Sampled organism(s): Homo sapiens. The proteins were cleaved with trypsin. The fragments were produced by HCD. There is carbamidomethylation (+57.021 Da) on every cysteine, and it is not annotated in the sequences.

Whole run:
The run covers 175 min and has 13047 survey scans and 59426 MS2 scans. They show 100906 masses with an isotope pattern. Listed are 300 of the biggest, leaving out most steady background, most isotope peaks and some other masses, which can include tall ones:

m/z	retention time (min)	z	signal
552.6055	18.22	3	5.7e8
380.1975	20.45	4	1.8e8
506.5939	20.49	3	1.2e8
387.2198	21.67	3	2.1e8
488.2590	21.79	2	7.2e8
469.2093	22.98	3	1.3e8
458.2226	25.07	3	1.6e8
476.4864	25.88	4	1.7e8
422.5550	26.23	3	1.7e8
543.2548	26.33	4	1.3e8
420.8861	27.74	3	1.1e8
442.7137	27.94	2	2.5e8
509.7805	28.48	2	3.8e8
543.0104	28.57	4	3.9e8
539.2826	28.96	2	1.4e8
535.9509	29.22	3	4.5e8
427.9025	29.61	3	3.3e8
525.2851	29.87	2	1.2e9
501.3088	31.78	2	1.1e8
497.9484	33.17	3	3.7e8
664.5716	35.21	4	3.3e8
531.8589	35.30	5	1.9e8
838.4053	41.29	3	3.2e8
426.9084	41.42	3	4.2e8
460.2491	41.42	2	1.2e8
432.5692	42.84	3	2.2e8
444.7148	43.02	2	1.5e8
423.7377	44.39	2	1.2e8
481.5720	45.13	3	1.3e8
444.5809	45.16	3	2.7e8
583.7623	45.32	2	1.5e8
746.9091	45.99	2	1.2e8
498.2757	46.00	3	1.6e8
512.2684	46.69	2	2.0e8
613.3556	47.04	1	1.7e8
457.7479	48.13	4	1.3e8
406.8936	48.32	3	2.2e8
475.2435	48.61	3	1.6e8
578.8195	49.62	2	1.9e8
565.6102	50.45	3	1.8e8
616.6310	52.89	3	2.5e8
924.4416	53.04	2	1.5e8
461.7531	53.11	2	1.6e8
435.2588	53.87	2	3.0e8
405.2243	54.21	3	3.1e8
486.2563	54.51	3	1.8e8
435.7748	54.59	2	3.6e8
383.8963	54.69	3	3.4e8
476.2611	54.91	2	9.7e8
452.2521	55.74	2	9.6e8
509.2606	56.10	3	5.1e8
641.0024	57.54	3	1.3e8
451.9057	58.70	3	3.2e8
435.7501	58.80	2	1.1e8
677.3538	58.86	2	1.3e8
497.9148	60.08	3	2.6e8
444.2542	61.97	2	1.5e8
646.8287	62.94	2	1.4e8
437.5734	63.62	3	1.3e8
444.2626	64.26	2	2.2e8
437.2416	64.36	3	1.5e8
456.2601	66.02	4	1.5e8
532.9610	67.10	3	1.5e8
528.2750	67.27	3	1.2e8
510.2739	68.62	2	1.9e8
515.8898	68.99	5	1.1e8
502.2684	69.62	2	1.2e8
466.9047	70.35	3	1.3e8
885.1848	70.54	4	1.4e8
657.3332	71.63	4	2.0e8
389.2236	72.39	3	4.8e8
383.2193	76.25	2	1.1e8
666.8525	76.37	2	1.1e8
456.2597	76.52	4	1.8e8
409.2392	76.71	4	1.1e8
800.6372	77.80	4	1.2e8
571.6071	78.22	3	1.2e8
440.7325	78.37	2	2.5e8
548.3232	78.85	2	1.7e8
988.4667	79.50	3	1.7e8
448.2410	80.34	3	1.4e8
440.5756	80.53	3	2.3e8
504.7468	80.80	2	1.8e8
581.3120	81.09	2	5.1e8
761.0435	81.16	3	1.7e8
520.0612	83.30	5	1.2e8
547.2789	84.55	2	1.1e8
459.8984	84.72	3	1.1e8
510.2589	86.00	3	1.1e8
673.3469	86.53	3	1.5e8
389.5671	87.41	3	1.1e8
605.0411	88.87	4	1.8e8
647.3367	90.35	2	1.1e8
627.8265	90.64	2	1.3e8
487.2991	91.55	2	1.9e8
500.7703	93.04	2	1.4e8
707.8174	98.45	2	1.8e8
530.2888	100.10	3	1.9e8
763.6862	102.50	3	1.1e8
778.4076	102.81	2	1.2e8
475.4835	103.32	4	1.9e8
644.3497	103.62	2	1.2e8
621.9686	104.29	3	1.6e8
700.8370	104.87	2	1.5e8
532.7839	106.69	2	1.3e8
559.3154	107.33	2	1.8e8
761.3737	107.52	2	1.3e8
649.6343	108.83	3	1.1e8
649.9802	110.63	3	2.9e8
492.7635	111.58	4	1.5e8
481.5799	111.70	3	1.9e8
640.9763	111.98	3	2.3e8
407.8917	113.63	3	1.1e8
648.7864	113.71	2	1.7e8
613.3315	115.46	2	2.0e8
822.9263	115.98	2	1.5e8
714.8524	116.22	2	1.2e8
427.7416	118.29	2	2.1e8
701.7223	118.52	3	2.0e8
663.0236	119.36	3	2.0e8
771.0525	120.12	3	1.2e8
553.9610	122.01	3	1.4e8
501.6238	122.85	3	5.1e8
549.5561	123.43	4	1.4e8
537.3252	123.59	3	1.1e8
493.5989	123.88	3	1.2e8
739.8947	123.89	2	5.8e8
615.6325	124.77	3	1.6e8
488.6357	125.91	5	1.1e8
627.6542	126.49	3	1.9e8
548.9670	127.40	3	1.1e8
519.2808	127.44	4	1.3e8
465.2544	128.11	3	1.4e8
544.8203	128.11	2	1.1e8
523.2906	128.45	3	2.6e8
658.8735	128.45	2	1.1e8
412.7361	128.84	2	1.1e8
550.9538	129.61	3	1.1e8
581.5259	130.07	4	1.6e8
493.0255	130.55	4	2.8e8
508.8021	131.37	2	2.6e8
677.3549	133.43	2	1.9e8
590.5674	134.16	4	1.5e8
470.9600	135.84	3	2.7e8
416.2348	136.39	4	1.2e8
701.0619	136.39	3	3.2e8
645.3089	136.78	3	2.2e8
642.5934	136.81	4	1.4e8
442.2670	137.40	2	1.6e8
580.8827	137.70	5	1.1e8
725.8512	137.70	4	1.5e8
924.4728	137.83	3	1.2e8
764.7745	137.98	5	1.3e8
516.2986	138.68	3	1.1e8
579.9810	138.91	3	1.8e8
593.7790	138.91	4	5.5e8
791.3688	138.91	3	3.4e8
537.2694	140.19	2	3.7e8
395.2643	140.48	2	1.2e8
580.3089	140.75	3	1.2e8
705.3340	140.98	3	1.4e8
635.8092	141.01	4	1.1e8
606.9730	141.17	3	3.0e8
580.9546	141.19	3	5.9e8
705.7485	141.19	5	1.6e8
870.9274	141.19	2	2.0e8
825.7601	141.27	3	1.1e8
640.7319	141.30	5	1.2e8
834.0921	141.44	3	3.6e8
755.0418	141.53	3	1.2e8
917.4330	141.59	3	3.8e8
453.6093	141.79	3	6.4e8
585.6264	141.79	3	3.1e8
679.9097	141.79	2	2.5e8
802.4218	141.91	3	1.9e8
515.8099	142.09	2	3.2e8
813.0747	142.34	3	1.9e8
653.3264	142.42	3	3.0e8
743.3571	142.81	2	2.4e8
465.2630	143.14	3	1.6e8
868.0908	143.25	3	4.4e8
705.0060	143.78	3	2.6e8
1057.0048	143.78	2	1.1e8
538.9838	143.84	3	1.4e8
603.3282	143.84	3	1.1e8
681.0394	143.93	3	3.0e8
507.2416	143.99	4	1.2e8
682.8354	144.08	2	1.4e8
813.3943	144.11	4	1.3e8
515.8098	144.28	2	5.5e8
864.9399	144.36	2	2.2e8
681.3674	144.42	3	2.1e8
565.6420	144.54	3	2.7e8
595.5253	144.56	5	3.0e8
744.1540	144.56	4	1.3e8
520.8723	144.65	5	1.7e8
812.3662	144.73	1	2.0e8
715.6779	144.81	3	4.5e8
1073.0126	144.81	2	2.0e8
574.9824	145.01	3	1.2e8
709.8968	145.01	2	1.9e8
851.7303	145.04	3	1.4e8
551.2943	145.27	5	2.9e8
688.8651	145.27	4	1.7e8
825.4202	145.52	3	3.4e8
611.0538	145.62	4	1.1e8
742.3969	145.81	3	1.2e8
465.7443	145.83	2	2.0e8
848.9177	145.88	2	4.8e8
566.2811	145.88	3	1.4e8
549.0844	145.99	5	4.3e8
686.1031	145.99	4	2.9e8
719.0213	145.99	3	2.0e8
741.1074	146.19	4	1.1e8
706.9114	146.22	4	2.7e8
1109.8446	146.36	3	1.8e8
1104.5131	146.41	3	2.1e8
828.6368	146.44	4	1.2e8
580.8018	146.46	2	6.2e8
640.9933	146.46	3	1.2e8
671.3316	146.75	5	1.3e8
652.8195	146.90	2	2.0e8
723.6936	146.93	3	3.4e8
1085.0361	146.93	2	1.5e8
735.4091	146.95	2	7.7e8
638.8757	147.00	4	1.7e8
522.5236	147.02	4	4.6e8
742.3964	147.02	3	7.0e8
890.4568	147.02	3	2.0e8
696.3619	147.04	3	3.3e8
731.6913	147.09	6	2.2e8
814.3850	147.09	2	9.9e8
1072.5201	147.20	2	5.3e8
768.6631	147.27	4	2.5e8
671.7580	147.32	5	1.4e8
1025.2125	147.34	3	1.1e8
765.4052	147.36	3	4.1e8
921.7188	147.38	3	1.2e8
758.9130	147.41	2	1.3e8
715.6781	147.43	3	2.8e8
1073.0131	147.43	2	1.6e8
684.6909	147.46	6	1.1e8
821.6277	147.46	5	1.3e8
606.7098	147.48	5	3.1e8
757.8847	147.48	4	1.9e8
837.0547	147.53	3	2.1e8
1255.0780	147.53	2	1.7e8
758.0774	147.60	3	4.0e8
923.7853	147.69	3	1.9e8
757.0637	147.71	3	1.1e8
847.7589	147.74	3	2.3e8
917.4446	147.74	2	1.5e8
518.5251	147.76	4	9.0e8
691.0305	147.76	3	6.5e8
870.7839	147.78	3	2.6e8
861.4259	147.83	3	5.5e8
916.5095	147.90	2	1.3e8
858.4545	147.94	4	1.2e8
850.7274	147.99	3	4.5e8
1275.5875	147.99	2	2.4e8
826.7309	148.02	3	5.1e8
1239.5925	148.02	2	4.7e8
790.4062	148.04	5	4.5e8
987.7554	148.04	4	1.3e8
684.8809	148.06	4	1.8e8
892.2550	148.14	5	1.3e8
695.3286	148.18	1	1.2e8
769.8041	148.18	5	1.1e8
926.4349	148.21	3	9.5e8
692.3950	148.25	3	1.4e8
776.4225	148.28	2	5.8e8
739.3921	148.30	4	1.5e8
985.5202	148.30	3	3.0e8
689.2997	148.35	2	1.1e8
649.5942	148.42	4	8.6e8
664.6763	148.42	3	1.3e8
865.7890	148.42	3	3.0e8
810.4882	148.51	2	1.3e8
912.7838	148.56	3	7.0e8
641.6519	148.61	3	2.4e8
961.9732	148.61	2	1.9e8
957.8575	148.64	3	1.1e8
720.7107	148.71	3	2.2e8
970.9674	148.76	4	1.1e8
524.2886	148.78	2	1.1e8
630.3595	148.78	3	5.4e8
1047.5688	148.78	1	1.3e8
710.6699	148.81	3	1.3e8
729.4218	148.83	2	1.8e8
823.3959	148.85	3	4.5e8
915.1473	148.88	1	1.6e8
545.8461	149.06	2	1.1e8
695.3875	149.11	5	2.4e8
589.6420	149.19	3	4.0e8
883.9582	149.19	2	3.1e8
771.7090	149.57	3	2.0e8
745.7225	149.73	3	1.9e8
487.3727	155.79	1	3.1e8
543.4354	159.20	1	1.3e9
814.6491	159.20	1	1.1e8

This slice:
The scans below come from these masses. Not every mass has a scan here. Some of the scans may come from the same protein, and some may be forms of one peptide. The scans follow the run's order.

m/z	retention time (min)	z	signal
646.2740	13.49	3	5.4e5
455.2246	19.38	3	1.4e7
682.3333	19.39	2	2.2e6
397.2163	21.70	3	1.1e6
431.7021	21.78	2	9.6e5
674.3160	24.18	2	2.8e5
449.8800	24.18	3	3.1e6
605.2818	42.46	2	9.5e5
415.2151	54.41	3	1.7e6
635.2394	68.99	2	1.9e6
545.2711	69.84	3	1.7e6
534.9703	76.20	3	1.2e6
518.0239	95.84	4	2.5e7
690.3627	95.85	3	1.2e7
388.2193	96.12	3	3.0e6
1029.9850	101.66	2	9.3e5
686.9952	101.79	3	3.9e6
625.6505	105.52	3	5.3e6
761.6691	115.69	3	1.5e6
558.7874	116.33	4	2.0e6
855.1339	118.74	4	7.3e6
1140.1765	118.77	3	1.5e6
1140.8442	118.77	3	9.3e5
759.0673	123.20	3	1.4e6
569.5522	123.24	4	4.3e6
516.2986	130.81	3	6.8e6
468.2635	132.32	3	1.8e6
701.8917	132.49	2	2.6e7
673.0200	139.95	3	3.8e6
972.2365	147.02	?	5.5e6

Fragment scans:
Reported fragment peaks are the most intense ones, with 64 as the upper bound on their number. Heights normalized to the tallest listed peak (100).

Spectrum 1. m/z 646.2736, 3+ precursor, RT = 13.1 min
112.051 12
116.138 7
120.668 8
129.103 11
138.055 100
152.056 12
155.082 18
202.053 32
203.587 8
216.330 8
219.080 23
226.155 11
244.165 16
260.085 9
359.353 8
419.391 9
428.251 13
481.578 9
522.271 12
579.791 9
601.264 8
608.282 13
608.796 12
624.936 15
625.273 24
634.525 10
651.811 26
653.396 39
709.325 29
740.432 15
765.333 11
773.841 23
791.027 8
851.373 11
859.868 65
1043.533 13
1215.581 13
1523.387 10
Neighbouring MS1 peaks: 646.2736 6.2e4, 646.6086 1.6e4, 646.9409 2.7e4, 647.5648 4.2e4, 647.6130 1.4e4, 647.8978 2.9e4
Peak assignments: 244.165 (y_2); 428.251 (y_4); 653.396 (y_6); 740.432 (y_7); 1043.533 (y_10); 522.271 (y_10(2+)); 579.791 (y_11(2+)); 1215.581 (y_12); 651.811 (y_13(2+)); 709.325 (y_14(2+)); 773.841 (y_15(2+)); 859.868 (y_17(2+)); 219.080 (b_2); 129.103 (y_1-H2O); 226.155 (y_2-H2O); 765.333 (y_15-NH3(2+)); 155.082 (b_2-CH4SO); 624.936 (precursor-CH4SO(3+)); 260.085 (internal DSG); 625.273 (precursor-CH4SO(3+) isotope)
Candidate sequences:
1. AM[Oxidation]GDEDSGDSDTSPKPSPK - 99%

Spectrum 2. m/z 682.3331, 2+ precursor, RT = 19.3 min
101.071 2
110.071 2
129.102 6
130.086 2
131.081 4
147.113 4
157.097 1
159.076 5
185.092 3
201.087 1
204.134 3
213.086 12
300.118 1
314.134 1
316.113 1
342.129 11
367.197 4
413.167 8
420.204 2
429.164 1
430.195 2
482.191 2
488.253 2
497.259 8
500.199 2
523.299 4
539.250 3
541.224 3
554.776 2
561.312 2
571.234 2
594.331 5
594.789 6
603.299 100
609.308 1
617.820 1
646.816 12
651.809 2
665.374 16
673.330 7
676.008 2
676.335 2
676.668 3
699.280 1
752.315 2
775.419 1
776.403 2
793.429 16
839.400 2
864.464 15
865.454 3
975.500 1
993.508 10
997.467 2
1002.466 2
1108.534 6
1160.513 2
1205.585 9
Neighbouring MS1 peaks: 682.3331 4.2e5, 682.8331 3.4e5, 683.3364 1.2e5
Peak assignments: 147.113 (y_1); 204.134 (y_2); 367.197 (y_3); 523.299 (y_4); 594.331 (y_5); 665.374 (y_6); 793.429 (y_7); 864.464 (y_8); 993.508 (y_9); 497.259 (y_9(2+)); 1108.534 (y_10); 554.776 (y_10(2+)); 1205.585 (y_11); 603.299 (y_11(2+)); 646.816 (y_12(2+)); 159.076 (b_2); 500.199 (b_5); 571.234 (b_6); 997.467 (b_10); 129.102 (y_1-H2O); 130.086 (y_1-NH3); 776.403 (y_7-NH3); 975.500 (y_9-H2O); 488.253 (y_9-H2O(2+)); 594.789 (y_11-NH3(2+)); 482.191 (b_5-H2O); 752.315 (b_8-H2O); 131.081 (a_2); 673.330 (precursor-H2O(2+)); 157.097 (internal SP-CO); 185.092 (internal SP); 201.087 (internal EA); 213.086 (internal PD); 300.118 (internal SPD); 316.113 (internal DEA); 342.129 (internal PDE); 413.167 (internal PDEA); 429.164 (internal SPDE); 541.224 (internal PDEAQ); 101.071 (Q immonium)
Candidate sequences:
1. ASPDEAQAARYGK - 99%

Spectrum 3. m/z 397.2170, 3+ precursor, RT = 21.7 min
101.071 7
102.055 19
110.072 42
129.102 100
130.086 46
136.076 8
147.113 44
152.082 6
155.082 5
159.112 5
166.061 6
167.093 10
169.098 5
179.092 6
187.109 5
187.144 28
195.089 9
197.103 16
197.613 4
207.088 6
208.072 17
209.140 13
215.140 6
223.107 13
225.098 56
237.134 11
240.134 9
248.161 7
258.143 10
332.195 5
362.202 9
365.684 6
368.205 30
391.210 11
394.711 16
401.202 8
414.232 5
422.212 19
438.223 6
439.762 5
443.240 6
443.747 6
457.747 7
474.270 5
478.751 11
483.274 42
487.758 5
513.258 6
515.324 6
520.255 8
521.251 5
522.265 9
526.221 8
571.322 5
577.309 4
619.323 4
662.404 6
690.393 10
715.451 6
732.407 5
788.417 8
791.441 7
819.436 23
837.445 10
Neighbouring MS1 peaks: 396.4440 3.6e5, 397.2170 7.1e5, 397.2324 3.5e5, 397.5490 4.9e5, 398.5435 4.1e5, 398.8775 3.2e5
Peak assignments: 147.113 (y_1); 715.451 (y_6); 439.762 (y_7(2+)); 483.274 (y_8(2+)); 368.205 (y_9(3+)); 225.098 (b_2); 365.684 (b_6(2+)); 401.202 (b_7(2+)); 457.747 (b_8(2+)); 522.265 (b_9(2+)); 129.102 (y_1-H2O); 130.086 (y_1-NH3); 258.143 (y_2-H2O); 474.270 (y_8-H2O(2+)); 207.088 (b_2-H2O); 513.258 (b_9-H2O(2+)); 197.103 (a_2); 391.210 (precursor-H2O(3+)); 102.055 (E immonium); 110.072 (H immonium); 136.076 (Y immonium)
Candidate sequences:
1. SHSYVRAIEK - 99%

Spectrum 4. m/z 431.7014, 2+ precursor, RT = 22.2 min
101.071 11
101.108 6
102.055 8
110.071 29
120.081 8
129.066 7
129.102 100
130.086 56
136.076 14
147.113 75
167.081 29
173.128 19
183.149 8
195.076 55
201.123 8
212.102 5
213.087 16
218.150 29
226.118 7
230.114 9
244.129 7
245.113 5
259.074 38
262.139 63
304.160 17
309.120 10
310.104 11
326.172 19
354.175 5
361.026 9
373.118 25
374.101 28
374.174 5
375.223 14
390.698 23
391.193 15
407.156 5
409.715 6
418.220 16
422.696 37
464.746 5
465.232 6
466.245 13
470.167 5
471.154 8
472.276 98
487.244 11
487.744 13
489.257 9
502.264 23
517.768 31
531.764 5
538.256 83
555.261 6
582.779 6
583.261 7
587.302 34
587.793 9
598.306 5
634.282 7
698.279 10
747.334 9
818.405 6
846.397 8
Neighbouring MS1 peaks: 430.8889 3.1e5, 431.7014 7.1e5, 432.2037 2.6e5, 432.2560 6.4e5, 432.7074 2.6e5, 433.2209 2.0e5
Peak assignments: 147.113 (y_1); 262.139 (y_2); 375.223 (y_3); 472.276 (y_4); 587.302 (y_5); 129.102 (y_1-H2O); 130.086 (y_1-NH3); 244.129 (y_2-H2O); 245.113 (y_2-NH3); 212.102 (b_2-CH4SO); 259.074 (b_2-NH3); 373.118 (b_3-H2O); 374.101 (b_3-NH3); 470.167 (b_4-H2O); 471.154 (b_4-NH3); 698.279 (b_6-H2O); 101.071 (a_1); 422.696 (precursor-H2O(2+)); 213.087 (internal DP); 326.172 (internal DPL); 101.108 (K immonium)
Candidate sequences:
1. QM[Oxidation]DPLDK - 99%

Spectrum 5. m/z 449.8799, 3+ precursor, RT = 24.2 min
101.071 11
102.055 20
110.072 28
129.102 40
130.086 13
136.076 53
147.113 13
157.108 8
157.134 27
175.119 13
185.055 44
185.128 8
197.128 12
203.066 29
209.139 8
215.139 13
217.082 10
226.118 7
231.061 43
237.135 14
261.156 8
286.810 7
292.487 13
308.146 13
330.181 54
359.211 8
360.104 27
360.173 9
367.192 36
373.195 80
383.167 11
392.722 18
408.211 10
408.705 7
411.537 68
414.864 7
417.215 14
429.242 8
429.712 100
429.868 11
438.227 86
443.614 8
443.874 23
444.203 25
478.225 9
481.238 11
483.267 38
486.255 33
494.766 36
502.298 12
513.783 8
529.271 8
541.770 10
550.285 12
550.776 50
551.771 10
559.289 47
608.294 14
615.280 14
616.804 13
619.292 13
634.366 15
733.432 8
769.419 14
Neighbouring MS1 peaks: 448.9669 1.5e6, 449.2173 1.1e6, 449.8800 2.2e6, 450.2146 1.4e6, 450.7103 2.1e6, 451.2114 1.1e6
Peak assignments: 175.119 (y_1); 438.227 (y_6(2+)); 494.766 (y_7(2+)); 330.181 (y_7(3+)); 559.289 (y_8(2+)); 373.195 (y_8(3+)); 616.804 (y_9(2+)); 411.537 (y_9(3+)); 231.061 (b_2); 360.104 (b_3); 157.108 (y_1-H2O); 429.712 (y_6-NH3(2+)); 486.255 (y_7-NH3(2+)); 550.285 (y_8-H2O(2+)); 550.776 (y_8-NH3(2+)); 608.294 (y_9-NH3(2+)); 203.066 (a_2); 443.874 (precursor-H2O(3+)); 444.203 (precursor-NH3(3+)); 102.055 (E immonium)
Candidate sequences:
1. DDEIPCRRMR - 99%

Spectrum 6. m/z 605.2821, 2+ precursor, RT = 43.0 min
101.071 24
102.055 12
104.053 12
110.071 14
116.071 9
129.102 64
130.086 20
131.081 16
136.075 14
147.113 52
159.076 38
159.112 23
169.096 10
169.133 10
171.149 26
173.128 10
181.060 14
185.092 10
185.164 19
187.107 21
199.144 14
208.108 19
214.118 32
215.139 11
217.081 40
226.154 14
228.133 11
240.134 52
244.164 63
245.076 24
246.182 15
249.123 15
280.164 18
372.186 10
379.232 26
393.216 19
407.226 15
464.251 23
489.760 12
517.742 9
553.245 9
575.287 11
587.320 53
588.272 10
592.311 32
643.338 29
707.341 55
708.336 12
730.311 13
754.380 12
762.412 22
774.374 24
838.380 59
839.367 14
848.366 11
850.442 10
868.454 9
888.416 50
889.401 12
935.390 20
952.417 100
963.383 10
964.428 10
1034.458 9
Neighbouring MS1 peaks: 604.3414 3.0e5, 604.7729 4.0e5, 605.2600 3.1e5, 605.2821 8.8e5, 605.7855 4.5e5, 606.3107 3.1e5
Peak assignments: 147.113 (y_1); 246.182 (y_2); 393.216 (y_3); 464.251 (y_4); 592.311 (y_5); 707.341 (y_6); 838.380 (y_7); 952.417 (y_8); 159.076 (b_2); 372.186 (b_4); 129.102 (y_1-H2O); 130.086 (y_1-NH3); 575.287 (y_5-NH3); 643.338 (y_6-CH4SO); 935.390 (y_8-NH3); 1034.458 (y_9-NH3); 517.742 (y_9-NH3(2+)); 240.134 (b_3-H2O); 131.081 (a_2); 101.071 (Q immonium); 104.053 (M immonium)
Candidate sequences:
1. ASVNMDQAM[Oxidation]VK - 99%

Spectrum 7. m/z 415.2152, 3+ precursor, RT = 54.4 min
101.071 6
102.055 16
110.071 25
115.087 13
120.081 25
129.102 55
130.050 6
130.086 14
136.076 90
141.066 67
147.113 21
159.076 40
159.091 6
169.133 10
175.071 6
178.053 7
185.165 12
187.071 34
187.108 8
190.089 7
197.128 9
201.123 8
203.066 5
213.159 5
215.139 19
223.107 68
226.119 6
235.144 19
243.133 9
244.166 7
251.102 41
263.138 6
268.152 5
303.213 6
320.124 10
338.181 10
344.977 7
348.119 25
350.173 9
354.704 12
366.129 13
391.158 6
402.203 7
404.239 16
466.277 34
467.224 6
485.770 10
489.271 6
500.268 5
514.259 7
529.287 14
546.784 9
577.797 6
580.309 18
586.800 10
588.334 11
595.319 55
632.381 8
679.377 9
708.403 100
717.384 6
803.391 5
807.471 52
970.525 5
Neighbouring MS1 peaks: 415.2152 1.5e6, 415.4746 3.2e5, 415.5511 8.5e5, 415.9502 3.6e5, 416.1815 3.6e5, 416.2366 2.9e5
Peak assignments: 147.113 (y_1); 303.213 (y_2); 466.277 (y_3); 595.319 (y_4); 708.403 (y_5); 354.704 (y_5(2+)); 807.471 (y_6); 404.239 (y_6(2+)); 970.525 (y_7); 485.770 (y_7(2+)); 529.287 (y_8(2+)); 586.800 (y_9(2+)); 187.071 (b_2); 129.102 (y_1-H2O); 130.086 (y_1-NH3); 577.797 (y_9-H2O(2+)); 159.076 (a_2); 175.071 (internal DS-CO); 185.165 (internal VL-CO); 203.066 (internal DS); 213.159 (internal VL); 215.139 (internal LE-CO); 223.107 (internal SY-CO); 235.144 (internal YV-CO); 243.133 (internal LE); 251.102 (internal SY); 263.138 (internal YV); 348.119 (internal DSY-H2O); 350.173 (internal SYV); 366.129 (internal DSY); 102.055 (E immonium); 136.076 (Y immonium)
Candidate sequences:
1. ADSYVLEYRK - 99%

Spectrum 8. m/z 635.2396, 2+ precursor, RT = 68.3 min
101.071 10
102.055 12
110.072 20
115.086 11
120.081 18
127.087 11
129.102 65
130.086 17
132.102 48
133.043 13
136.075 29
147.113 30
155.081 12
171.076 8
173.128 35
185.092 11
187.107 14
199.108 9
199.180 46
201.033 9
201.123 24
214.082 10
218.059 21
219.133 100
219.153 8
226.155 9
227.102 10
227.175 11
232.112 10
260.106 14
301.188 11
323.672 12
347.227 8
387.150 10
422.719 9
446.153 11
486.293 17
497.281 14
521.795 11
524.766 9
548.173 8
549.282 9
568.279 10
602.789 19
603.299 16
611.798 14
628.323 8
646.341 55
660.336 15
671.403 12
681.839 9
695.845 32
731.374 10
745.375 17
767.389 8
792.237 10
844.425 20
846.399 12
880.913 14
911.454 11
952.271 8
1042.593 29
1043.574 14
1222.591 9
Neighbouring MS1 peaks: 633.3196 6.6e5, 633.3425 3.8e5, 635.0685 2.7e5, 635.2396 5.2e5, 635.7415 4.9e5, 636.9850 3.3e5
Peak assignments: 132.102 (y_1); 219.133 (y_2); 218.059 (b_2); 548.173 (b_5); 792.237 (b_7); 952.271 (b_8); 201.123 (y_2-H2O); 101.071 (Q immonium); 102.055 (E immonium); 133.043 (C(cam) immonium)
Candidate sequences:
1. GCSQDDECVSL - 99%

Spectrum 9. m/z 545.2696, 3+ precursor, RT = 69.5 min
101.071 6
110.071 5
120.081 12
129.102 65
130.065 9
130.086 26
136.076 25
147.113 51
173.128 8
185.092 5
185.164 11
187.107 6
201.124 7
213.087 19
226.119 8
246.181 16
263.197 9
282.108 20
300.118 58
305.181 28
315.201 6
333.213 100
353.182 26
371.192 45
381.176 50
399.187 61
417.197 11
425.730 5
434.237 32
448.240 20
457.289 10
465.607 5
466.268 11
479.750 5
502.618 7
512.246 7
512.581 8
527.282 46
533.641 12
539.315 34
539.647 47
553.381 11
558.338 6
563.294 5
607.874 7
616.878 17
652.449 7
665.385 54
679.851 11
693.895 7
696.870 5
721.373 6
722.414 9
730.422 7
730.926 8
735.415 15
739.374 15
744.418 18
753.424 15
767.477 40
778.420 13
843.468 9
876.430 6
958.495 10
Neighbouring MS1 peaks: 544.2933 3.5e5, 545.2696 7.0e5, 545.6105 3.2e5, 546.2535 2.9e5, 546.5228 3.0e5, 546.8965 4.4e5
Peak assignments: 147.113 (y_1); 457.289 (y_4); 558.338 (y_5); 778.420 (y_7); 512.246 (y_13(3+)); 129.102 (y_1-H2O); 130.086 (y_1-NH3); 187.107 (y_2-NH3); 101.071 (Q immonium); 136.076 (Y immonium); 512.581 (y_13(3+) isotope)
Candidate sequences:
1. VPQDEWTGYTPRGK - 75%

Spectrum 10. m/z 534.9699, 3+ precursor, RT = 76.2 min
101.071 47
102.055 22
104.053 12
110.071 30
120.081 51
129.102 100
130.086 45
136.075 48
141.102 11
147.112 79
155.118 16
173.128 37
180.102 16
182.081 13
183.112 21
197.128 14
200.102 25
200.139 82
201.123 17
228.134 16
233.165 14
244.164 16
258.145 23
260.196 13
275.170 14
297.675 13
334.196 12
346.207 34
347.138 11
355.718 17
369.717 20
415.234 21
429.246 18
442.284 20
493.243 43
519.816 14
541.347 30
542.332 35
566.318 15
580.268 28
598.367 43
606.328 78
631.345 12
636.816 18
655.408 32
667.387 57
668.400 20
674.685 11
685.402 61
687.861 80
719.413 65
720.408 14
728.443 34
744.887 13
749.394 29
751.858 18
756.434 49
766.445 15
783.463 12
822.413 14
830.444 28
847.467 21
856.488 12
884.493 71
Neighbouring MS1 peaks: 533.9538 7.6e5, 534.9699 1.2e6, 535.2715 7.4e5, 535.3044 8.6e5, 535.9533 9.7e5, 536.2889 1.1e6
Peak assignments: 147.112 (y_1); 275.170 (y_2); 346.207 (y_3); 493.243 (y_4); 606.328 (y_5); 719.413 (y_6); 847.467 (y_7); 541.347 (b_5); 598.367 (b_6); 685.402 (b_7); 756.434 (b_8); 884.493 (b_9); 129.102 (y_1-H2O); 130.086 (y_1-NH3); 258.145 (y_2-NH3); 429.246 (y_4-CH4SO); 542.332 (y_5-CH4SO); 655.408 (y_6-CH4SO); 830.444 (y_7-NH3); 667.387 (b_7-H2O); 334.196 (b_7-H2O(2+)); 369.717 (b_8-H2O(2+)); 728.443 (a_8); 200.102 (internal AQ); 228.134 (internal AVG); 347.138 (internal M[Oxidation]AQ); 101.071 (Q immonium); 104.053 (M immonium)
Candidate sequences:
1. IRTAVGSAQLLM[Oxidation]AQK - 99%

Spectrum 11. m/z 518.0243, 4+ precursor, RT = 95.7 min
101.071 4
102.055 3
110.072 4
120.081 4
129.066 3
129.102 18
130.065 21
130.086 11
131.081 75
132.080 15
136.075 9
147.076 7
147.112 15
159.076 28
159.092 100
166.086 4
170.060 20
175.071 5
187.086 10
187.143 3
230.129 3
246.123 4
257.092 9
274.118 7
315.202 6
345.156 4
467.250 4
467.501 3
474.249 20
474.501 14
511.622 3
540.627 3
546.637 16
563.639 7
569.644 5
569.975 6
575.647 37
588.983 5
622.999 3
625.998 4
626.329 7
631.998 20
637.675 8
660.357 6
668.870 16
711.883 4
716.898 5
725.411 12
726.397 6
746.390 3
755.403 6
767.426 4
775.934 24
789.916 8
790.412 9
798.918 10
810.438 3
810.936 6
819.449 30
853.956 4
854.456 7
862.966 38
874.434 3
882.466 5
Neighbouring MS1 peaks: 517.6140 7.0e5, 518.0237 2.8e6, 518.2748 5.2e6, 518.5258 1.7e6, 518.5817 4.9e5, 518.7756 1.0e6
Peak assignments: 147.112 (y_1); 668.870 (y_11(2+)); 725.411 (y_12(2+)); 775.934 (y_13(2+)); 819.449 (y_14(2+)); 546.637 (y_14(3+)); 862.966 (y_15(2+)); 575.647 (y_15(3+)); 637.675 (y_16(3+)); 159.076 (b_2); 345.156 (b_3); 129.102 (y_1-H2O); 130.086 (y_1-NH3); 660.357 (y_11-NH3(2+)); 716.898 (y_12-NH3(2+)); 767.426 (y_13-NH3(2+)); 810.936 (y_14-NH3(2+)); 853.956 (y_15-H2O(2+)); 854.456 (y_15-NH3(2+)); 131.081 (a_2); 147.076 (internal SS-CO); 175.071 (internal SS); 246.123 (internal WS-CO); 274.118 (internal WS); 101.071 (Q immonium); 102.055 (E immonium); 136.075 (Y immonium); 159.092 (W immonium)
Candidate sequences:
1. SAWSSTLTVSRAREVYQK - 90%

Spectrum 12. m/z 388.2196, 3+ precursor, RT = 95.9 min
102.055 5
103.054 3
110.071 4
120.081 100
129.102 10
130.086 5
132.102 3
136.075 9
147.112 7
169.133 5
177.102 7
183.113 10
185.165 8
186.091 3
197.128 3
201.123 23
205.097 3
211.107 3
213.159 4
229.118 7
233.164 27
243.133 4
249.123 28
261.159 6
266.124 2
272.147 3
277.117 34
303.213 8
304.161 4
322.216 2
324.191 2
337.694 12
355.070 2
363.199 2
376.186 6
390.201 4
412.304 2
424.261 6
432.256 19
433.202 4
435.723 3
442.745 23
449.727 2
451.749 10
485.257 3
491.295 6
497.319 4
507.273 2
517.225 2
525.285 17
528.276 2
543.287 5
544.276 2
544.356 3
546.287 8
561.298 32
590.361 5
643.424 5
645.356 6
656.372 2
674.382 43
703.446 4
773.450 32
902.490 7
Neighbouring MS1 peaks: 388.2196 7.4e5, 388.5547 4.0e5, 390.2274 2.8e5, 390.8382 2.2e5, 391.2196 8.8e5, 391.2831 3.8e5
Peak assignments: 147.112 (y_1); 303.213 (y_2); 432.256 (y_3); 561.298 (y_4); 674.382 (y_5); 337.694 (y_5(2+)); 773.450 (y_6); 902.490 (y_7); 451.749 (y_7(2+)); 525.285 (y_8(2+)); 261.159 (b_2); 390.201 (b_3); 129.102 (y_1-H2O); 130.086 (y_1-NH3); 543.287 (y_4-H2O); 544.276 (y_4-NH3); 272.147 (y_4-H2O(2+)); 656.372 (y_5-H2O); 442.745 (y_7-H2O(2+)); 233.164 (a_2); 185.165 (internal VL-CO); 201.123 (internal EV-CO); 211.107 (internal EV-H2O); 213.159 (internal VL); 229.118 (internal EV); 243.133 (internal LE); 249.123 (internal FE-CO); 277.117 (internal FE); 376.186 (internal FEV); 528.276 (internal LEER); 102.055 (E immonium); 120.081 (F immonium)
Candidate sequences:
1. LFEVLEERK - 99%

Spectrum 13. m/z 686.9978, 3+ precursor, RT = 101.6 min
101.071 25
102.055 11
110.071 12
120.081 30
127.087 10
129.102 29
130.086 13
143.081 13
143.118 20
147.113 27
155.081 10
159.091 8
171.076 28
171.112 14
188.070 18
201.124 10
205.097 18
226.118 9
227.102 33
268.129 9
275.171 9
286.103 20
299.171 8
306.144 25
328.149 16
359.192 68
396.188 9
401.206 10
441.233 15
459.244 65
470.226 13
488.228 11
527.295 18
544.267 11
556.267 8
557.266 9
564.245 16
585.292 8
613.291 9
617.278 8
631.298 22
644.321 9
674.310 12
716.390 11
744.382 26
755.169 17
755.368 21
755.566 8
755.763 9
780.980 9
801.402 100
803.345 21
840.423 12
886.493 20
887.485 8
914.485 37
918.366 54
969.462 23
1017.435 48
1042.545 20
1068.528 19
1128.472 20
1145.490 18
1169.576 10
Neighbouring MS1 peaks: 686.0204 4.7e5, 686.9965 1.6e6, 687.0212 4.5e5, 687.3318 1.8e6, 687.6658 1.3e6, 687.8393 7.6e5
Peak assignments: 147.113 (y_1); 359.192 (y_3); 617.278 (y_5); 803.345 (y_7); 918.366 (y_8); 1017.435 (y_9); 1145.490 (y_10); 544.267 (b_4); 631.298 (b_5); 744.382 (b_6); 801.402 (b_7); 401.206 (b_7(2+)); 914.485 (b_8); 1042.545 (b_9); 129.102 (y_1-H2O); 130.086 (y_1-NH3); 470.226 (y_4-H2O); 1128.472 (y_10-NH3); 564.245 (y_10-H2O(2+)); 613.291 (b_5-H2O); 716.390 (a_6); 886.493 (a_8); 143.118 (internal IG-CO); 171.112 (internal IG); 201.124 (internal LS); 227.102 (internal EP); 299.171 (internal GIQ); 101.071 (Q immonium); 102.055 (E immonium)
Candidate sequences:
1. NRCLSIGIQVDDAEEPDK - 99%

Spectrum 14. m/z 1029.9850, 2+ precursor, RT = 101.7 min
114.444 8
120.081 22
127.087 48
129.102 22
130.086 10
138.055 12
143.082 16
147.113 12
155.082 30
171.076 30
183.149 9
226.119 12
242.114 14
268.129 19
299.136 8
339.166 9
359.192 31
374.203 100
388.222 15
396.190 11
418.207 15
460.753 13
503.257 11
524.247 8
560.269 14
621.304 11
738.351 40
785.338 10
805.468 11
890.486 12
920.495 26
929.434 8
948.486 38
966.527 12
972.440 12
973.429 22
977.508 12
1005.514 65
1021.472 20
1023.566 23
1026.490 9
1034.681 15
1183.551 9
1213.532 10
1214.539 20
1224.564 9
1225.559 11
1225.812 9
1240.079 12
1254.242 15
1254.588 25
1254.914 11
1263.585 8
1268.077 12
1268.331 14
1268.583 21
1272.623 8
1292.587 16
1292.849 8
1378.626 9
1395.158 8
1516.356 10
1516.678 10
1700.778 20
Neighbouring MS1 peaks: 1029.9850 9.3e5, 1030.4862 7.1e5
Peak assignments: 147.113 (y_1); 359.192 (y_3); 1700.778 (b_15); 129.102 (y_1-H2O); 130.086 (y_1-NH3); 785.338 (y_7-H2O); 1021.472 (precursor-NH3(2+))
Candidate sequences:
1. NRCLSIGIQVDDAEEPDK - 60%

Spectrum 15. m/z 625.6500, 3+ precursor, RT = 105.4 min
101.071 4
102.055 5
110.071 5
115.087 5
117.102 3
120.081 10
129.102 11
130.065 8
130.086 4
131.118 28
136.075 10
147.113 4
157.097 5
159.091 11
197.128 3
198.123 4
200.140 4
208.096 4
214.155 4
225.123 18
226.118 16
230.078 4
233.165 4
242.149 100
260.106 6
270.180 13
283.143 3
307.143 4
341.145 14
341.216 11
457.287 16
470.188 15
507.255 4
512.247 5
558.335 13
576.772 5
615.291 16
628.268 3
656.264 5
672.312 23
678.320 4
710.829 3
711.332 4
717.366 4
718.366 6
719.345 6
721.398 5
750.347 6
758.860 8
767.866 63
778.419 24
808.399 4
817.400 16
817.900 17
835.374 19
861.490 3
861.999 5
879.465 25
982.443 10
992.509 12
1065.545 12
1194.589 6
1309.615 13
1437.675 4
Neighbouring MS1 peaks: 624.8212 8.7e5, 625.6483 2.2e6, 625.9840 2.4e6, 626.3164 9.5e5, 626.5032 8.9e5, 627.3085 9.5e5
Peak assignments: 147.113 (y_1); 457.287 (y_4); 558.335 (y_5); 721.398 (y_6); 778.419 (y_7); 879.465 (y_8); 1065.545 (y_9); 1194.589 (y_10); 1309.615 (y_11); 1437.675 (y_12); 719.345 (y_12(2+)); 767.866 (y_13(2+)); 512.247 (y_13(3+)); 817.400 (y_14(2+)); 242.149 (b_2); 341.216 (b_3); 129.102 (y_1-H2O); 130.086 (y_1-NH3); 710.829 (y_12-NH3(2+)); 758.860 (y_13-H2O(2+)); 808.399 (y_14-H2O(2+)); 225.123 (b_2-NH3); 214.155 (a_2); 197.128 (internal VP); 198.123 (internal PQ-CO); 226.118 (internal PQ); 341.145 (internal PQD); 470.188 (internal PQDE); 656.264 (internal PQDEW); 101.071 (Q immonium); 102.055 (E immonium); 136.075 (Y immonium); 159.091 (W immonium); 711.332 (y_12-NH3(2+) isotope); 817.900 (y_14(2+) isotope)
Candidate sequences:
1. LQVPQDEWTGYTPRGK - 99%

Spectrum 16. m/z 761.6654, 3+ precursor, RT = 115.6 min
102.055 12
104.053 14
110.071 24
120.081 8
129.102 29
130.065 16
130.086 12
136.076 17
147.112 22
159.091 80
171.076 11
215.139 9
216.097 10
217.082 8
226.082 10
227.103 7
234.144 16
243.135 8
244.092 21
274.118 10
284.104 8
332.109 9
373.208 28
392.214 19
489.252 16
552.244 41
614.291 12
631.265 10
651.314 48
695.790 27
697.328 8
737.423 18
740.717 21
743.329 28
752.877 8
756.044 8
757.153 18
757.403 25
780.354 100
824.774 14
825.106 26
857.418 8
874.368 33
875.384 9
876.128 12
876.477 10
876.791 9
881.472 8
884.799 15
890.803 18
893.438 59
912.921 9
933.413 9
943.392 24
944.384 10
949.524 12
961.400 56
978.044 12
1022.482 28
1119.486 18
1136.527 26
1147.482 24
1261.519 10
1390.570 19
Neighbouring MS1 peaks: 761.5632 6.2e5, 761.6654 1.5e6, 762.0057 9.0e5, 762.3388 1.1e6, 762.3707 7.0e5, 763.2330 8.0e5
Peak assignments: 147.112 (y_1); 234.144 (y_2); 392.214 (y_4); 552.244 (y_5); 651.314 (y_6); 780.354 (y_7); 893.438 (y_8); 1022.482 (y_9); 1136.527 (y_10); 614.291 (b_5); 743.329 (b_6); 874.368 (b_7); 961.400 (b_8); 1147.482 (b_9); 1261.519 (b_10); 631.265 (b_10(2+)); 1390.570 (b_11); 695.790 (b_11(2+)); 129.102 (y_1-H2O); 130.086 (y_1-NH3); 159.091 (y_3-H2O(2+)); 1119.486 (y_10-NH3); 943.392 (b_8-H2O); 944.384 (b_8-NH3); 933.413 (a_8); 215.139 (internal EI-CO); 216.097 (internal NE-CO); 226.082 (internal NE-H2O); 243.135 (internal EI); 244.092 (internal NE); 274.118 (internal SW); 102.055 (E immonium); 104.053 (M immonium)
Candidate sequences:
1. INRDDEMSWNEIEVCGTSK - 90%

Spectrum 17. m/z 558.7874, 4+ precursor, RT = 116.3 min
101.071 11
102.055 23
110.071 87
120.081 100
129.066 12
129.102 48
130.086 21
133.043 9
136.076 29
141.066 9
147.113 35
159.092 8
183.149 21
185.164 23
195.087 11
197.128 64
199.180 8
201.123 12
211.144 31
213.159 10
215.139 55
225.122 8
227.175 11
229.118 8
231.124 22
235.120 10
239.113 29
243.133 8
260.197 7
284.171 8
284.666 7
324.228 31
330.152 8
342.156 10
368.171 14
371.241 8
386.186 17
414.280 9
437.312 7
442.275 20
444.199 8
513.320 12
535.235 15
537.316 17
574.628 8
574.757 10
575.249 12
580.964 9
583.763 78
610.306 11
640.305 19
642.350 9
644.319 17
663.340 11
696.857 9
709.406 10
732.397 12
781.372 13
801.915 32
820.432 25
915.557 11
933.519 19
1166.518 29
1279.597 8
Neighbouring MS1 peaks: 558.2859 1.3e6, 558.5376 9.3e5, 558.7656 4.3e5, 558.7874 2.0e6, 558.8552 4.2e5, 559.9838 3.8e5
Peak assignments: 147.113 (y_1); 284.171 (y_2); 444.199 (y_3); 644.319 (y_5); 781.372 (y_6); 535.235 (y_8(2+)); 1166.518 (y_9); 583.763 (y_9(2+)); 1279.597 (y_10); 640.305 (y_10(2+)); 801.915 (y_13(2+)); 663.340 (y_16(3+)); 243.133 (b_2); 129.102 (y_1-H2O); 130.086 (y_1-NH3); 574.757 (y_9-H2O(2+)); 575.249 (y_9-NH3(2+)); 225.122 (b_2-H2O); 610.306 (b_5-H2O); 820.432 (b_7-H2O); 933.519 (b_8-H2O); 102.055 (a_1); 215.139 (a_2); 183.149 (internal PL-CO); 199.180 (internal LI-CO); 201.123 (internal SI); 211.144 (internal PL); 227.175 (internal LI); 235.120 (internal HP); 239.113 (internal TH); 324.228 (internal PLI); 437.312 (internal PLIL); 101.071 (Q immonium); 110.071 (H immonium); 120.081 (F immonium); 133.043 (C(cam) immonium)
Candidate sequences:
1. ELFTHPLILPCQHSICHK isolated at M+2 - 99%

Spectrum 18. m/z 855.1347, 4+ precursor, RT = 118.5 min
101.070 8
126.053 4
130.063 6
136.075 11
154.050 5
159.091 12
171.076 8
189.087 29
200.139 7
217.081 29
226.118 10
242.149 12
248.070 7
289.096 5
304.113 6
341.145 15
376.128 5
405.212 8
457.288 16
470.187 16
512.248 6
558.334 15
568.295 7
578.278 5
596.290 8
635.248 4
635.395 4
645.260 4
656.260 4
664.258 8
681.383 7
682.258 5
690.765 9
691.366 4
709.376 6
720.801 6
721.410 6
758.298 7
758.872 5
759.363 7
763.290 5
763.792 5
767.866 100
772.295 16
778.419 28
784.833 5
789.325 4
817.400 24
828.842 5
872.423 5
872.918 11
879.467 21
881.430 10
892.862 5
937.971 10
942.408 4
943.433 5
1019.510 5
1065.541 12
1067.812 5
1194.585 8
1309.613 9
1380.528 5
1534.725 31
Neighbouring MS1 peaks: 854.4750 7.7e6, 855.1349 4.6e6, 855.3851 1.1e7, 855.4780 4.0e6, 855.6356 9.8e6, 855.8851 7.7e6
Against scan 15, this peptide measures about 1542.58 Da heavier. The peaks in common include that scan's y_7, y_8, y_9, y_10, y_11, y_13(2+), y_13(3+) and y_14(2+).
Peak assignments: 457.288 (y_4); 558.334 (y_5); 778.419 (y_7); 879.467 (y_8); 1065.541 (y_9); 1194.585 (y_10); 1309.613 (y_11); 1534.725 (y_13); 767.866 (y_13(2+)); 512.248 (y_13(3+)); 817.400 (y_14(2+)); 881.430 (y_15(2+)); 937.971 (y_16(2+)); 1019.510 (y_17(2+)); 1067.812 (y_26(3+)); 217.081 (b_2); 304.113 (b_3); 1380.528 (b_11); 690.765 (b_11(2+)); 772.295 (b_12(2+)); 828.842 (b_13(2+)); 892.862 (b_14(2+)); 942.408 (b_15(2+)); 872.423 (y_15-H2O(2+)); 872.918 (y_15-NH3(2+)); 682.258 (b_11-NH3(2+)); 763.290 (b_12-H2O(2+)); 189.087 (a_2); 226.118 (internal PQ); 242.149 (internal LQ); 248.070 (internal SC); 289.096 (internal CQ); 341.145 (internal PQD); 376.128 (internal SCQ); 405.212 (internal QYL); 470.187 (internal PQDE); 101.070 (Q immonium); 136.075 (Y immonium); 159.091 (W immonium); 763.792 (b_12-H2O(2+) isotope)
Candidate sequences:
1. SESCQQERSCQYLQVPQDEWTGYTPRGK - 99%

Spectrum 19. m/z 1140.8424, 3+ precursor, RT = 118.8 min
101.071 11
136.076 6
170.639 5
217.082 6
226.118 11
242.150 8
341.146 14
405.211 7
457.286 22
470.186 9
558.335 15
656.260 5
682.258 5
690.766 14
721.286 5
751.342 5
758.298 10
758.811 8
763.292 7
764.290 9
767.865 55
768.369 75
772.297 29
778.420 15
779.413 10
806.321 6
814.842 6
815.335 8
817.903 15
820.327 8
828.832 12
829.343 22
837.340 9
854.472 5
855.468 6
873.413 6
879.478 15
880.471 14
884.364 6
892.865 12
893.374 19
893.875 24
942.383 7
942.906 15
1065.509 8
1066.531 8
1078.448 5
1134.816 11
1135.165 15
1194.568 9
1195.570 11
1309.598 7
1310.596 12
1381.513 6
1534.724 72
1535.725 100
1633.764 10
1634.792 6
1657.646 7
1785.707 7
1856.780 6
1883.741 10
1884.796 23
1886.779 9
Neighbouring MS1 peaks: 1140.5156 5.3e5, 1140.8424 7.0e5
Peak assignments: 457.286 (y_4); 558.335 (y_5); 778.420 (y_7); 879.478 (y_8); 1194.568 (y_10); 1309.598 (y_11); 1534.724 (y_13); 767.865 (y_13(2+)); 1633.764 (y_14); 217.082 (b_2); 690.766 (b_11(2+)); 772.297 (b_12(2+)); 828.832 (b_13(2+)); 1785.707 (b_14); 893.374 (b_14(2+)); 1884.796 (b_15); 942.906 (b_15(2+)); 873.413 (y_15-NH3(2+)); 682.258 (b_11-NH3(2+)); 763.292 (b_12-H2O(2+)); 820.327 (b_13-NH3(2+)); 884.364 (b_14-H2O(2+)); 1856.780 (a_15); 226.118 (internal PQ); 341.146 (internal PQD); 405.211 (internal QYL); 470.186 (internal PQDE); 101.071 (Q immonium); 136.076 (Y immonium); 768.369 (y_13(2+) isotope); 893.875 (b_14(2+) isotope); 1195.570 (y_10 isotope); 1310.596 (y_11 isotope); 1535.725 (y_13 isotope)
Candidate sequences:
1. SESCQQERSCQYLQ[Deamidated]VPQDEWTGYTPRGK isolated at M+2 - 40%
2. SESCQQERSCQ[Deamidated]YLQVPQDEWTGYTPRGK isolated at M+2 - 20%
3. SESCQQ[Deamidated]ERSCQYLQVPQDEWTGYTPRGK isolated at M+2 - 15%
4. SESCQ[Deamidated]QERSCQYLQVPQDEWTGYTPRGK isolated at M+2 - 10%

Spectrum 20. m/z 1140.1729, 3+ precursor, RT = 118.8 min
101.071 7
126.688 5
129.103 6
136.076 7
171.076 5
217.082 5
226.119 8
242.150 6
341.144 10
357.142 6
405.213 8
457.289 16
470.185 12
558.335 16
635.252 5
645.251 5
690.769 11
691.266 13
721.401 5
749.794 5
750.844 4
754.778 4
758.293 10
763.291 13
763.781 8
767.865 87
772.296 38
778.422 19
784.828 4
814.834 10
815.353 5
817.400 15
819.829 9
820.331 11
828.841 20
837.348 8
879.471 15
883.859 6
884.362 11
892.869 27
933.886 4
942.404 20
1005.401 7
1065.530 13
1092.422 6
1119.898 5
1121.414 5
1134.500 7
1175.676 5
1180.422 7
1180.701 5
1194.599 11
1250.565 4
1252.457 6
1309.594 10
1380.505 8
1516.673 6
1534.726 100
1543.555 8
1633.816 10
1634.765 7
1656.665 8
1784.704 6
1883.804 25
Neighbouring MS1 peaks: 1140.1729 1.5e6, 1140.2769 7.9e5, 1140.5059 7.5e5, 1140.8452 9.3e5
Peak assignments: 457.289 (y_4); 558.335 (y_5); 721.401 (y_6); 778.422 (y_7); 879.471 (y_8); 1065.530 (y_9); 1194.599 (y_10); 1309.594 (y_11); 1534.726 (y_13); 767.865 (y_13(2+)); 1633.816 (y_14); 817.400 (y_14(2+)); 217.082 (b_2); 1005.401 (b_8); 1092.422 (b_9); 1252.457 (b_10); 1380.505 (b_11); 690.769 (b_11(2+)); 772.296 (b_12(2+)); 1656.665 (b_13); 828.841 (b_13(2+)); 1784.704 (b_14); 892.869 (b_14(2+)); 1883.804 (b_15); 942.404 (b_15(2+)); 129.103 (y_1-H2O); 763.291 (b_12-H2O(2+)); 763.781 (b_12-NH3(2+)); 819.829 (b_13-H2O(2+)); 820.331 (b_13-NH3(2+)); 883.859 (b_14-H2O(2+)); 884.362 (b_14-NH3(2+)); 933.886 (b_15-NH3(2+)); 226.119 (internal PQ); 242.150 (internal LQ); 341.144 (internal PQD); 405.213 (internal QYL); 470.185 (internal PQDE); 101.071 (Q immonium); 136.076 (Y immonium); 691.266 (b_11(2+) isotope)
Candidate sequences:
1. SESCQQERSCQYLQVPQDEWTGYTPRGK isolated at M+1 - 99%

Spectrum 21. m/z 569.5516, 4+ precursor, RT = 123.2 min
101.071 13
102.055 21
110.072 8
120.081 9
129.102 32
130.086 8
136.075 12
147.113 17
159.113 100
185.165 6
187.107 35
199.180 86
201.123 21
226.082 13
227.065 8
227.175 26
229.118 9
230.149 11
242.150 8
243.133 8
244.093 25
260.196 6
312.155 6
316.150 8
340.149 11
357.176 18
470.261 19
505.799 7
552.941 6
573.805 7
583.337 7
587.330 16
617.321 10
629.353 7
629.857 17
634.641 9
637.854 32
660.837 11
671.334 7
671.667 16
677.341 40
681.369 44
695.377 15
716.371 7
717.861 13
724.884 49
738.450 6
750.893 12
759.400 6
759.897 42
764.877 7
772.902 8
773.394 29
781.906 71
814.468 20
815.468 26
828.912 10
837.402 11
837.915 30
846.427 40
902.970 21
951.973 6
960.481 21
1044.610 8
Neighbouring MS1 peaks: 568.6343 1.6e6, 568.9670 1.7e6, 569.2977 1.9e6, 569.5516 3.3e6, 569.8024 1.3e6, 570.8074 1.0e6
Peak assignments: 147.113 (y_1); 505.799 (y_8(2+)); 587.330 (y_9(2+)); 637.854 (y_10(2+)); 681.369 (y_11(2+)); 724.884 (y_12(2+)); 781.906 (y_13(2+)); 846.427 (y_14(2+)); 902.970 (y_15(2+)); 960.481 (y_16(2+)); 227.175 (b_2); 470.261 (b_4); 129.102 (y_1-H2O); 130.086 (y_1-NH3); 716.371 (y_12-NH3(2+)); 772.902 (y_13-H2O(2+)); 773.394 (y_13-NH3(2+)); 837.915 (y_14-NH3(2+)); 951.973 (y_16-NH3(2+)); 199.180 (a_2); 201.123 (internal DL-CO); 229.118 (internal DL); 242.150 (internal IQ); 243.133 (internal LE); 244.093 (internal QD); 357.176 (internal IQD); 101.071 (Q immonium); 102.055 (E immonium); 120.081 (F immonium); 136.075 (Y immonium)
Candidate sequences:
1. IIQDLENSSTYAFRVRAYK isolated at M+1 - 99%

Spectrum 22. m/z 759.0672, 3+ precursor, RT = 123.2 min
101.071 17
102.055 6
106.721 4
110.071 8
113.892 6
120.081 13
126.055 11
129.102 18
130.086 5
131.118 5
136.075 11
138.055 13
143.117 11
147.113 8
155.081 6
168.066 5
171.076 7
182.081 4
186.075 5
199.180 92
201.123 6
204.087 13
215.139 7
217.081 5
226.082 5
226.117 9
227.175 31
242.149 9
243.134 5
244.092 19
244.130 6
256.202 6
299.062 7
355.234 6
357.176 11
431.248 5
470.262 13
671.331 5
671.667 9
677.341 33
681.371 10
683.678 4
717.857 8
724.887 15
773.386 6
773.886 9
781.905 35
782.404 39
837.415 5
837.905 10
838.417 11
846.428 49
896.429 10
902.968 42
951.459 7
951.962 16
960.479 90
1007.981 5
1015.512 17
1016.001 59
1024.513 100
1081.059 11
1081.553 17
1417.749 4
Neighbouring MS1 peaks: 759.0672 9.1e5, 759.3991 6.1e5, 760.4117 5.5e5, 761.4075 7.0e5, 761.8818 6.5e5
Peak assignments: 147.113 (y_1); 681.371 (y_11(2+)); 724.887 (y_12(2+)); 781.905 (y_13(2+)); 846.428 (y_14(2+)); 902.968 (y_15(2+)); 960.479 (y_16(2+)); 1024.513 (y_17(2+)); 1081.059 (y_18(2+)); 227.175 (b_2); 355.234 (b_3); 470.262 (b_4); 129.102 (y_1-H2O); 130.086 (y_1-NH3); 773.386 (y_13-NH3(2+)); 837.415 (y_14-H2O(2+)); 837.905 (y_14-NH3(2+)); 951.962 (y_16-NH3(2+)); 1015.512 (y_17-H2O(2+)); 1016.001 (y_17-NH3(2+)); 896.429 (b_8-NH3); 199.180 (a_2); 215.139 (internal LE-CO); 242.149 (internal IQ); 243.134 (internal LE); 244.092 (internal QD); 357.176 (internal IQD); 101.071 (Q immonium); 102.055 (E immonium); 120.081 (F immonium); 136.075 (Y immonium); 773.886 (y_13-NH3(2+) isotope); 782.404 (y_13(2+) isotope); 1081.553 (y_18(2+) isotope)
Candidate sequences:
1. IIQDLENSSTYAFRVRAYK isolated at M+1 - 99%

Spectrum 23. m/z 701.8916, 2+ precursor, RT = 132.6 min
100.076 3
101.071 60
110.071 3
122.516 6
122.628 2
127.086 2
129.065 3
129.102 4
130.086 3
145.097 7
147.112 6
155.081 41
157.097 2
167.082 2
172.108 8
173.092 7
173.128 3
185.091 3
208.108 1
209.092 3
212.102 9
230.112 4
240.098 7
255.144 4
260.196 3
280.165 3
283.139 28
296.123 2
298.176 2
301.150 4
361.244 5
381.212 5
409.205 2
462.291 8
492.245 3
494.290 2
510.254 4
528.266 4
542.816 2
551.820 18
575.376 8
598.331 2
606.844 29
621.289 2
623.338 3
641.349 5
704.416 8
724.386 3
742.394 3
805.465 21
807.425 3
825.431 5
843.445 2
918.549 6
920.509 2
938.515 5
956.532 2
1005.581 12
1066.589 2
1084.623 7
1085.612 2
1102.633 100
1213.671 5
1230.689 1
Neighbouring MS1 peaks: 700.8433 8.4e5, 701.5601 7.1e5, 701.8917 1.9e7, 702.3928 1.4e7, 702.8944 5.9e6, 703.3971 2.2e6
Peak assignments: 147.112 (y_1); 260.196 (y_2); 361.244 (y_3); 462.291 (y_4); 575.376 (y_5); 704.416 (y_6); 805.465 (y_7); 918.549 (y_8); 1005.581 (y_9); 1102.633 (y_10); 551.820 (y_10(2+)); 1230.689 (y_11); 173.092 (b_2); 301.150 (b_3); 129.102 (y_1-H2O); 130.086 (y_1-NH3); 494.290 (y_9-H2O(2+)); 1084.623 (y_10-H2O); 1085.612 (y_10-NH3); 542.816 (y_10-H2O(2+)); 1213.671 (y_11-NH3); 606.844 (y_11-H2O(2+)); 155.081 (b_2-H2O); 283.139 (b_3-H2O); 145.097 (a_2); 157.097 (internal PS-CO); 167.082 (internal PS-H2O); 185.091 (internal PS); 212.102 (internal TQ-H2O); 230.112 (internal TQ); 280.165 (internal PSL-H2O); 298.176 (internal PSL); 528.266 (internal PSLTE); 641.349 (internal PSLTEL); 101.071 (Q immonium)
Candidate sequences:
1. ATQPSLTELTTLK - 99%

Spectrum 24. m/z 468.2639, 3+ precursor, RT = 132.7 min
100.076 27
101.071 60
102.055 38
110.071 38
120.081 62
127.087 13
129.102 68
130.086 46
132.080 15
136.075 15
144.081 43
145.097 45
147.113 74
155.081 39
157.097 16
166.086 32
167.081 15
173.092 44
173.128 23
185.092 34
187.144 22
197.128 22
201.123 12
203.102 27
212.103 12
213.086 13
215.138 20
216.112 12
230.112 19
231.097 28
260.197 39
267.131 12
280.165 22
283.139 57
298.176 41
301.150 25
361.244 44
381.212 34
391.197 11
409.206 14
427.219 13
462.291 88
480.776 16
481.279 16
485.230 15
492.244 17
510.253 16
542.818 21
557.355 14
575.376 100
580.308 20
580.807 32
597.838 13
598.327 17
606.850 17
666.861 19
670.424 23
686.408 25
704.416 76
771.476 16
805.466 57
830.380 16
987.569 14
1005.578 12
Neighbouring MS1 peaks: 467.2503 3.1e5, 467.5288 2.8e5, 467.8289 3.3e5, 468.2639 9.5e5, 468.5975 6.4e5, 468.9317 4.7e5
The same neutral mass as scan 23, in a different charge state and at about the same time. The peaks in common include scan 23's y_1, y_2, y_3, y_4, y_5, y_6, y_7 and y_9.
Peak assignments: 147.113 (y_1); 260.197 (y_2); 361.244 (y_3); 462.291 (y_4); 575.376 (y_5); 704.416 (y_6); 805.466 (y_7); 1005.578 (y_9); 173.092 (b_2); 301.150 (b_3); 485.230 (b_5); 129.102 (y_1-H2O); 130.086 (y_1-NH3); 686.408 (y_6-H2O); 987.569 (y_9-H2O); 542.818 (y_10-H2O(2+)); 606.850 (y_11-H2O(2+)); 155.081 (b_2-H2O); 283.139 (b_3-H2O); 580.308 (b_6-H2O); 145.097 (a_2); 157.097 (internal PS-CO); 167.081 (internal PS-H2O); 173.128 (internal SL-CO); 185.092 (internal PS); 187.144 (internal LT-CO); 197.128 (internal LT-H2O); 201.123 (internal SL); 203.102 (internal TT); 212.103 (internal TQ-H2O); 213.086 (internal TE-H2O); 215.138 (internal LT); 230.112 (internal TQ); 231.097 (internal TE); 280.165 (internal PSL-H2O); 298.176 (internal PSL); 101.071 (Q immonium); 102.055 (E immonium)
Candidate sequences:
1. ATQPSLTELTTLK - 99%

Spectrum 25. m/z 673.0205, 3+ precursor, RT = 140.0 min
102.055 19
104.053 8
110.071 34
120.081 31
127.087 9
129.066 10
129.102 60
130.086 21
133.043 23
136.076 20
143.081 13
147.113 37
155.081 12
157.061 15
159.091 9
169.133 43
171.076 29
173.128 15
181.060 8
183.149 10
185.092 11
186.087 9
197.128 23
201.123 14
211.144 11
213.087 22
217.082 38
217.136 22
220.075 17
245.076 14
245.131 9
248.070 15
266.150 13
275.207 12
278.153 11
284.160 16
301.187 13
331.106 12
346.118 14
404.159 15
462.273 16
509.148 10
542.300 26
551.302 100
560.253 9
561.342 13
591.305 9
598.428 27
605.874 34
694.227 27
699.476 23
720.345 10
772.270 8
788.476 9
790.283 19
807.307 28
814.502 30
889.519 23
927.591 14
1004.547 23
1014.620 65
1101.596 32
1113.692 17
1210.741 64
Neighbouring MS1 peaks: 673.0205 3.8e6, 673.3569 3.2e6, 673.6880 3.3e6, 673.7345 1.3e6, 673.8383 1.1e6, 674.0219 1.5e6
Peak assignments: 147.113 (y_1); 275.207 (y_2); 598.428 (y_5); 699.476 (y_6); 814.502 (y_7); 927.591 (y_8); 1014.620 (y_9); 1113.692 (y_10); 1210.741 (y_11); 605.874 (y_11(2+)); 248.070 (b_2); 509.148 (b_4); 694.227 (b_6); 807.307 (b_7); 129.102 (y_1-H2O); 130.086 (y_1-NH3); 331.106 (b_3-H2O); 790.283 (b_7-NH3); 133.043 (a_1); 220.075 (a_2); 266.150 (internal PVS-H2O); 284.160 (internal PVS); 346.118 (internal CAN)
Candidate sequences:
1. CSTCANLPVSLDTPLLKK - 99%
Further peaks fit a co-eluting peptide: DEPDTNLVALMK/2 at m/z 673.34, with 245.076 (b_2); 278.153 (y_2); 462.273 (y_4); 561.342 (y_5); 889.519 (y_8); 1004.547 (y_9); 1101.596 (y_10)

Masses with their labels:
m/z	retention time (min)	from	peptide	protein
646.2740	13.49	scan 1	AM[Oxidation]GDEDSGDSDTSPKPSPK	DLGAP1
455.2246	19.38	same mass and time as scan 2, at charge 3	ASPDEAQAARYGK	DLGAP1
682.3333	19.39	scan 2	ASPDEAQAARYGK	DLGAP1
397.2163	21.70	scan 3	SHSYVRAIEK	DLGAP1
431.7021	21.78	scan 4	QM[Oxidation]DPLDK	DLGAP1
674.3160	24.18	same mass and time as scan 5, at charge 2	DDEIPCRRMR	DLGAP1
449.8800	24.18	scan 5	DDEIPCRRMR	DLGAP1
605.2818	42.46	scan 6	ASVNMDQAM[Oxidation]VK	DLGAP1
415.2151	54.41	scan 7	ADSYVLEYRK	TRIM36
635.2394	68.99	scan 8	GCSQDDECVSL	DLGAP1
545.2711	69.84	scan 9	VPQDEWTGYTPRGK (uncertain)	DLGAP1, if the peptide is right
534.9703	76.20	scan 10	IRTAVGSAQLLM[Oxidation]AQK	DLGAP1
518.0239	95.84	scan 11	SAWSSTLTVSRAREVYQK	DLGAP1
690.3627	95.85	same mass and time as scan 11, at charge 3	SAWSSTLTVSRAREVYQK	DLGAP1
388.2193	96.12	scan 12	LFEVLEERK	TRIM36
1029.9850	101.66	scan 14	NRCLSIGIQVDDAEEPDK (uncertain)	DLGAP1, if the peptide is right
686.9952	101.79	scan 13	NRCLSIGIQVDDAEEPDK	DLGAP1
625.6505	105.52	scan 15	LQVPQDEWTGYTPRGK	DLGAP1
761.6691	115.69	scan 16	INRDDEMSWNEIEVCGTSK	TRIM36
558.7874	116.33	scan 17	ELFTHPLILPCQHSICHK isolated at M+2	TRIM36
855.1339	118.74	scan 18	SESCQQERSCQYLQVPQDEWTGYTPRGK	DLGAP1
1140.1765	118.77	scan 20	SESCQQERSCQYLQVPQDEWTGYTPRGK isolated at M+1	DLGAP1
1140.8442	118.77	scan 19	SESCQQERSCQYLQ[Deamidated]VPQDEWTGYTPRGK isolated at M+2 (uncertain)	DLGAP1
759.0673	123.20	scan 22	IIQDLENSSTYAFRVRAYK isolated at M+1	TRIM36
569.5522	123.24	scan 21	IIQDLENSSTYAFRVRAYK isolated at M+1	TRIM36
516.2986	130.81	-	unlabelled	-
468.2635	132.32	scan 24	ATQPSLTELTTLK	DLGAP1
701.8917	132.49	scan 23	ATQPSLTELTTLK	DLGAP1
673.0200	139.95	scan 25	CSTCANLPVSLDTPLLKK	DLGAP1
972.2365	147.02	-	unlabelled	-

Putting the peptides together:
- Scans 1, 2, 3, 4, 5, 6, 8, 10, 11, 13, 15, 18, 19, 20, 23, 24 and 25: 14 peptides of Disks large-associated protein 1 (DLGAP1, O14490). These scans cover residues 168-180, 259-343, 350-368, 379-391, 491-511, 647-664, 831-845 and 901-907 of its 977 residues. Scans 9 and 14 may belong here too.
- Scans 7, 12, 16, 17, 21 and 22: 5 peptides of E3 ubiquitin-protein ligase TRIM36 (TRIM36, Q9NQ86). These scans cover residues 38-55, 306-314 and 445-492 of its 728 residues.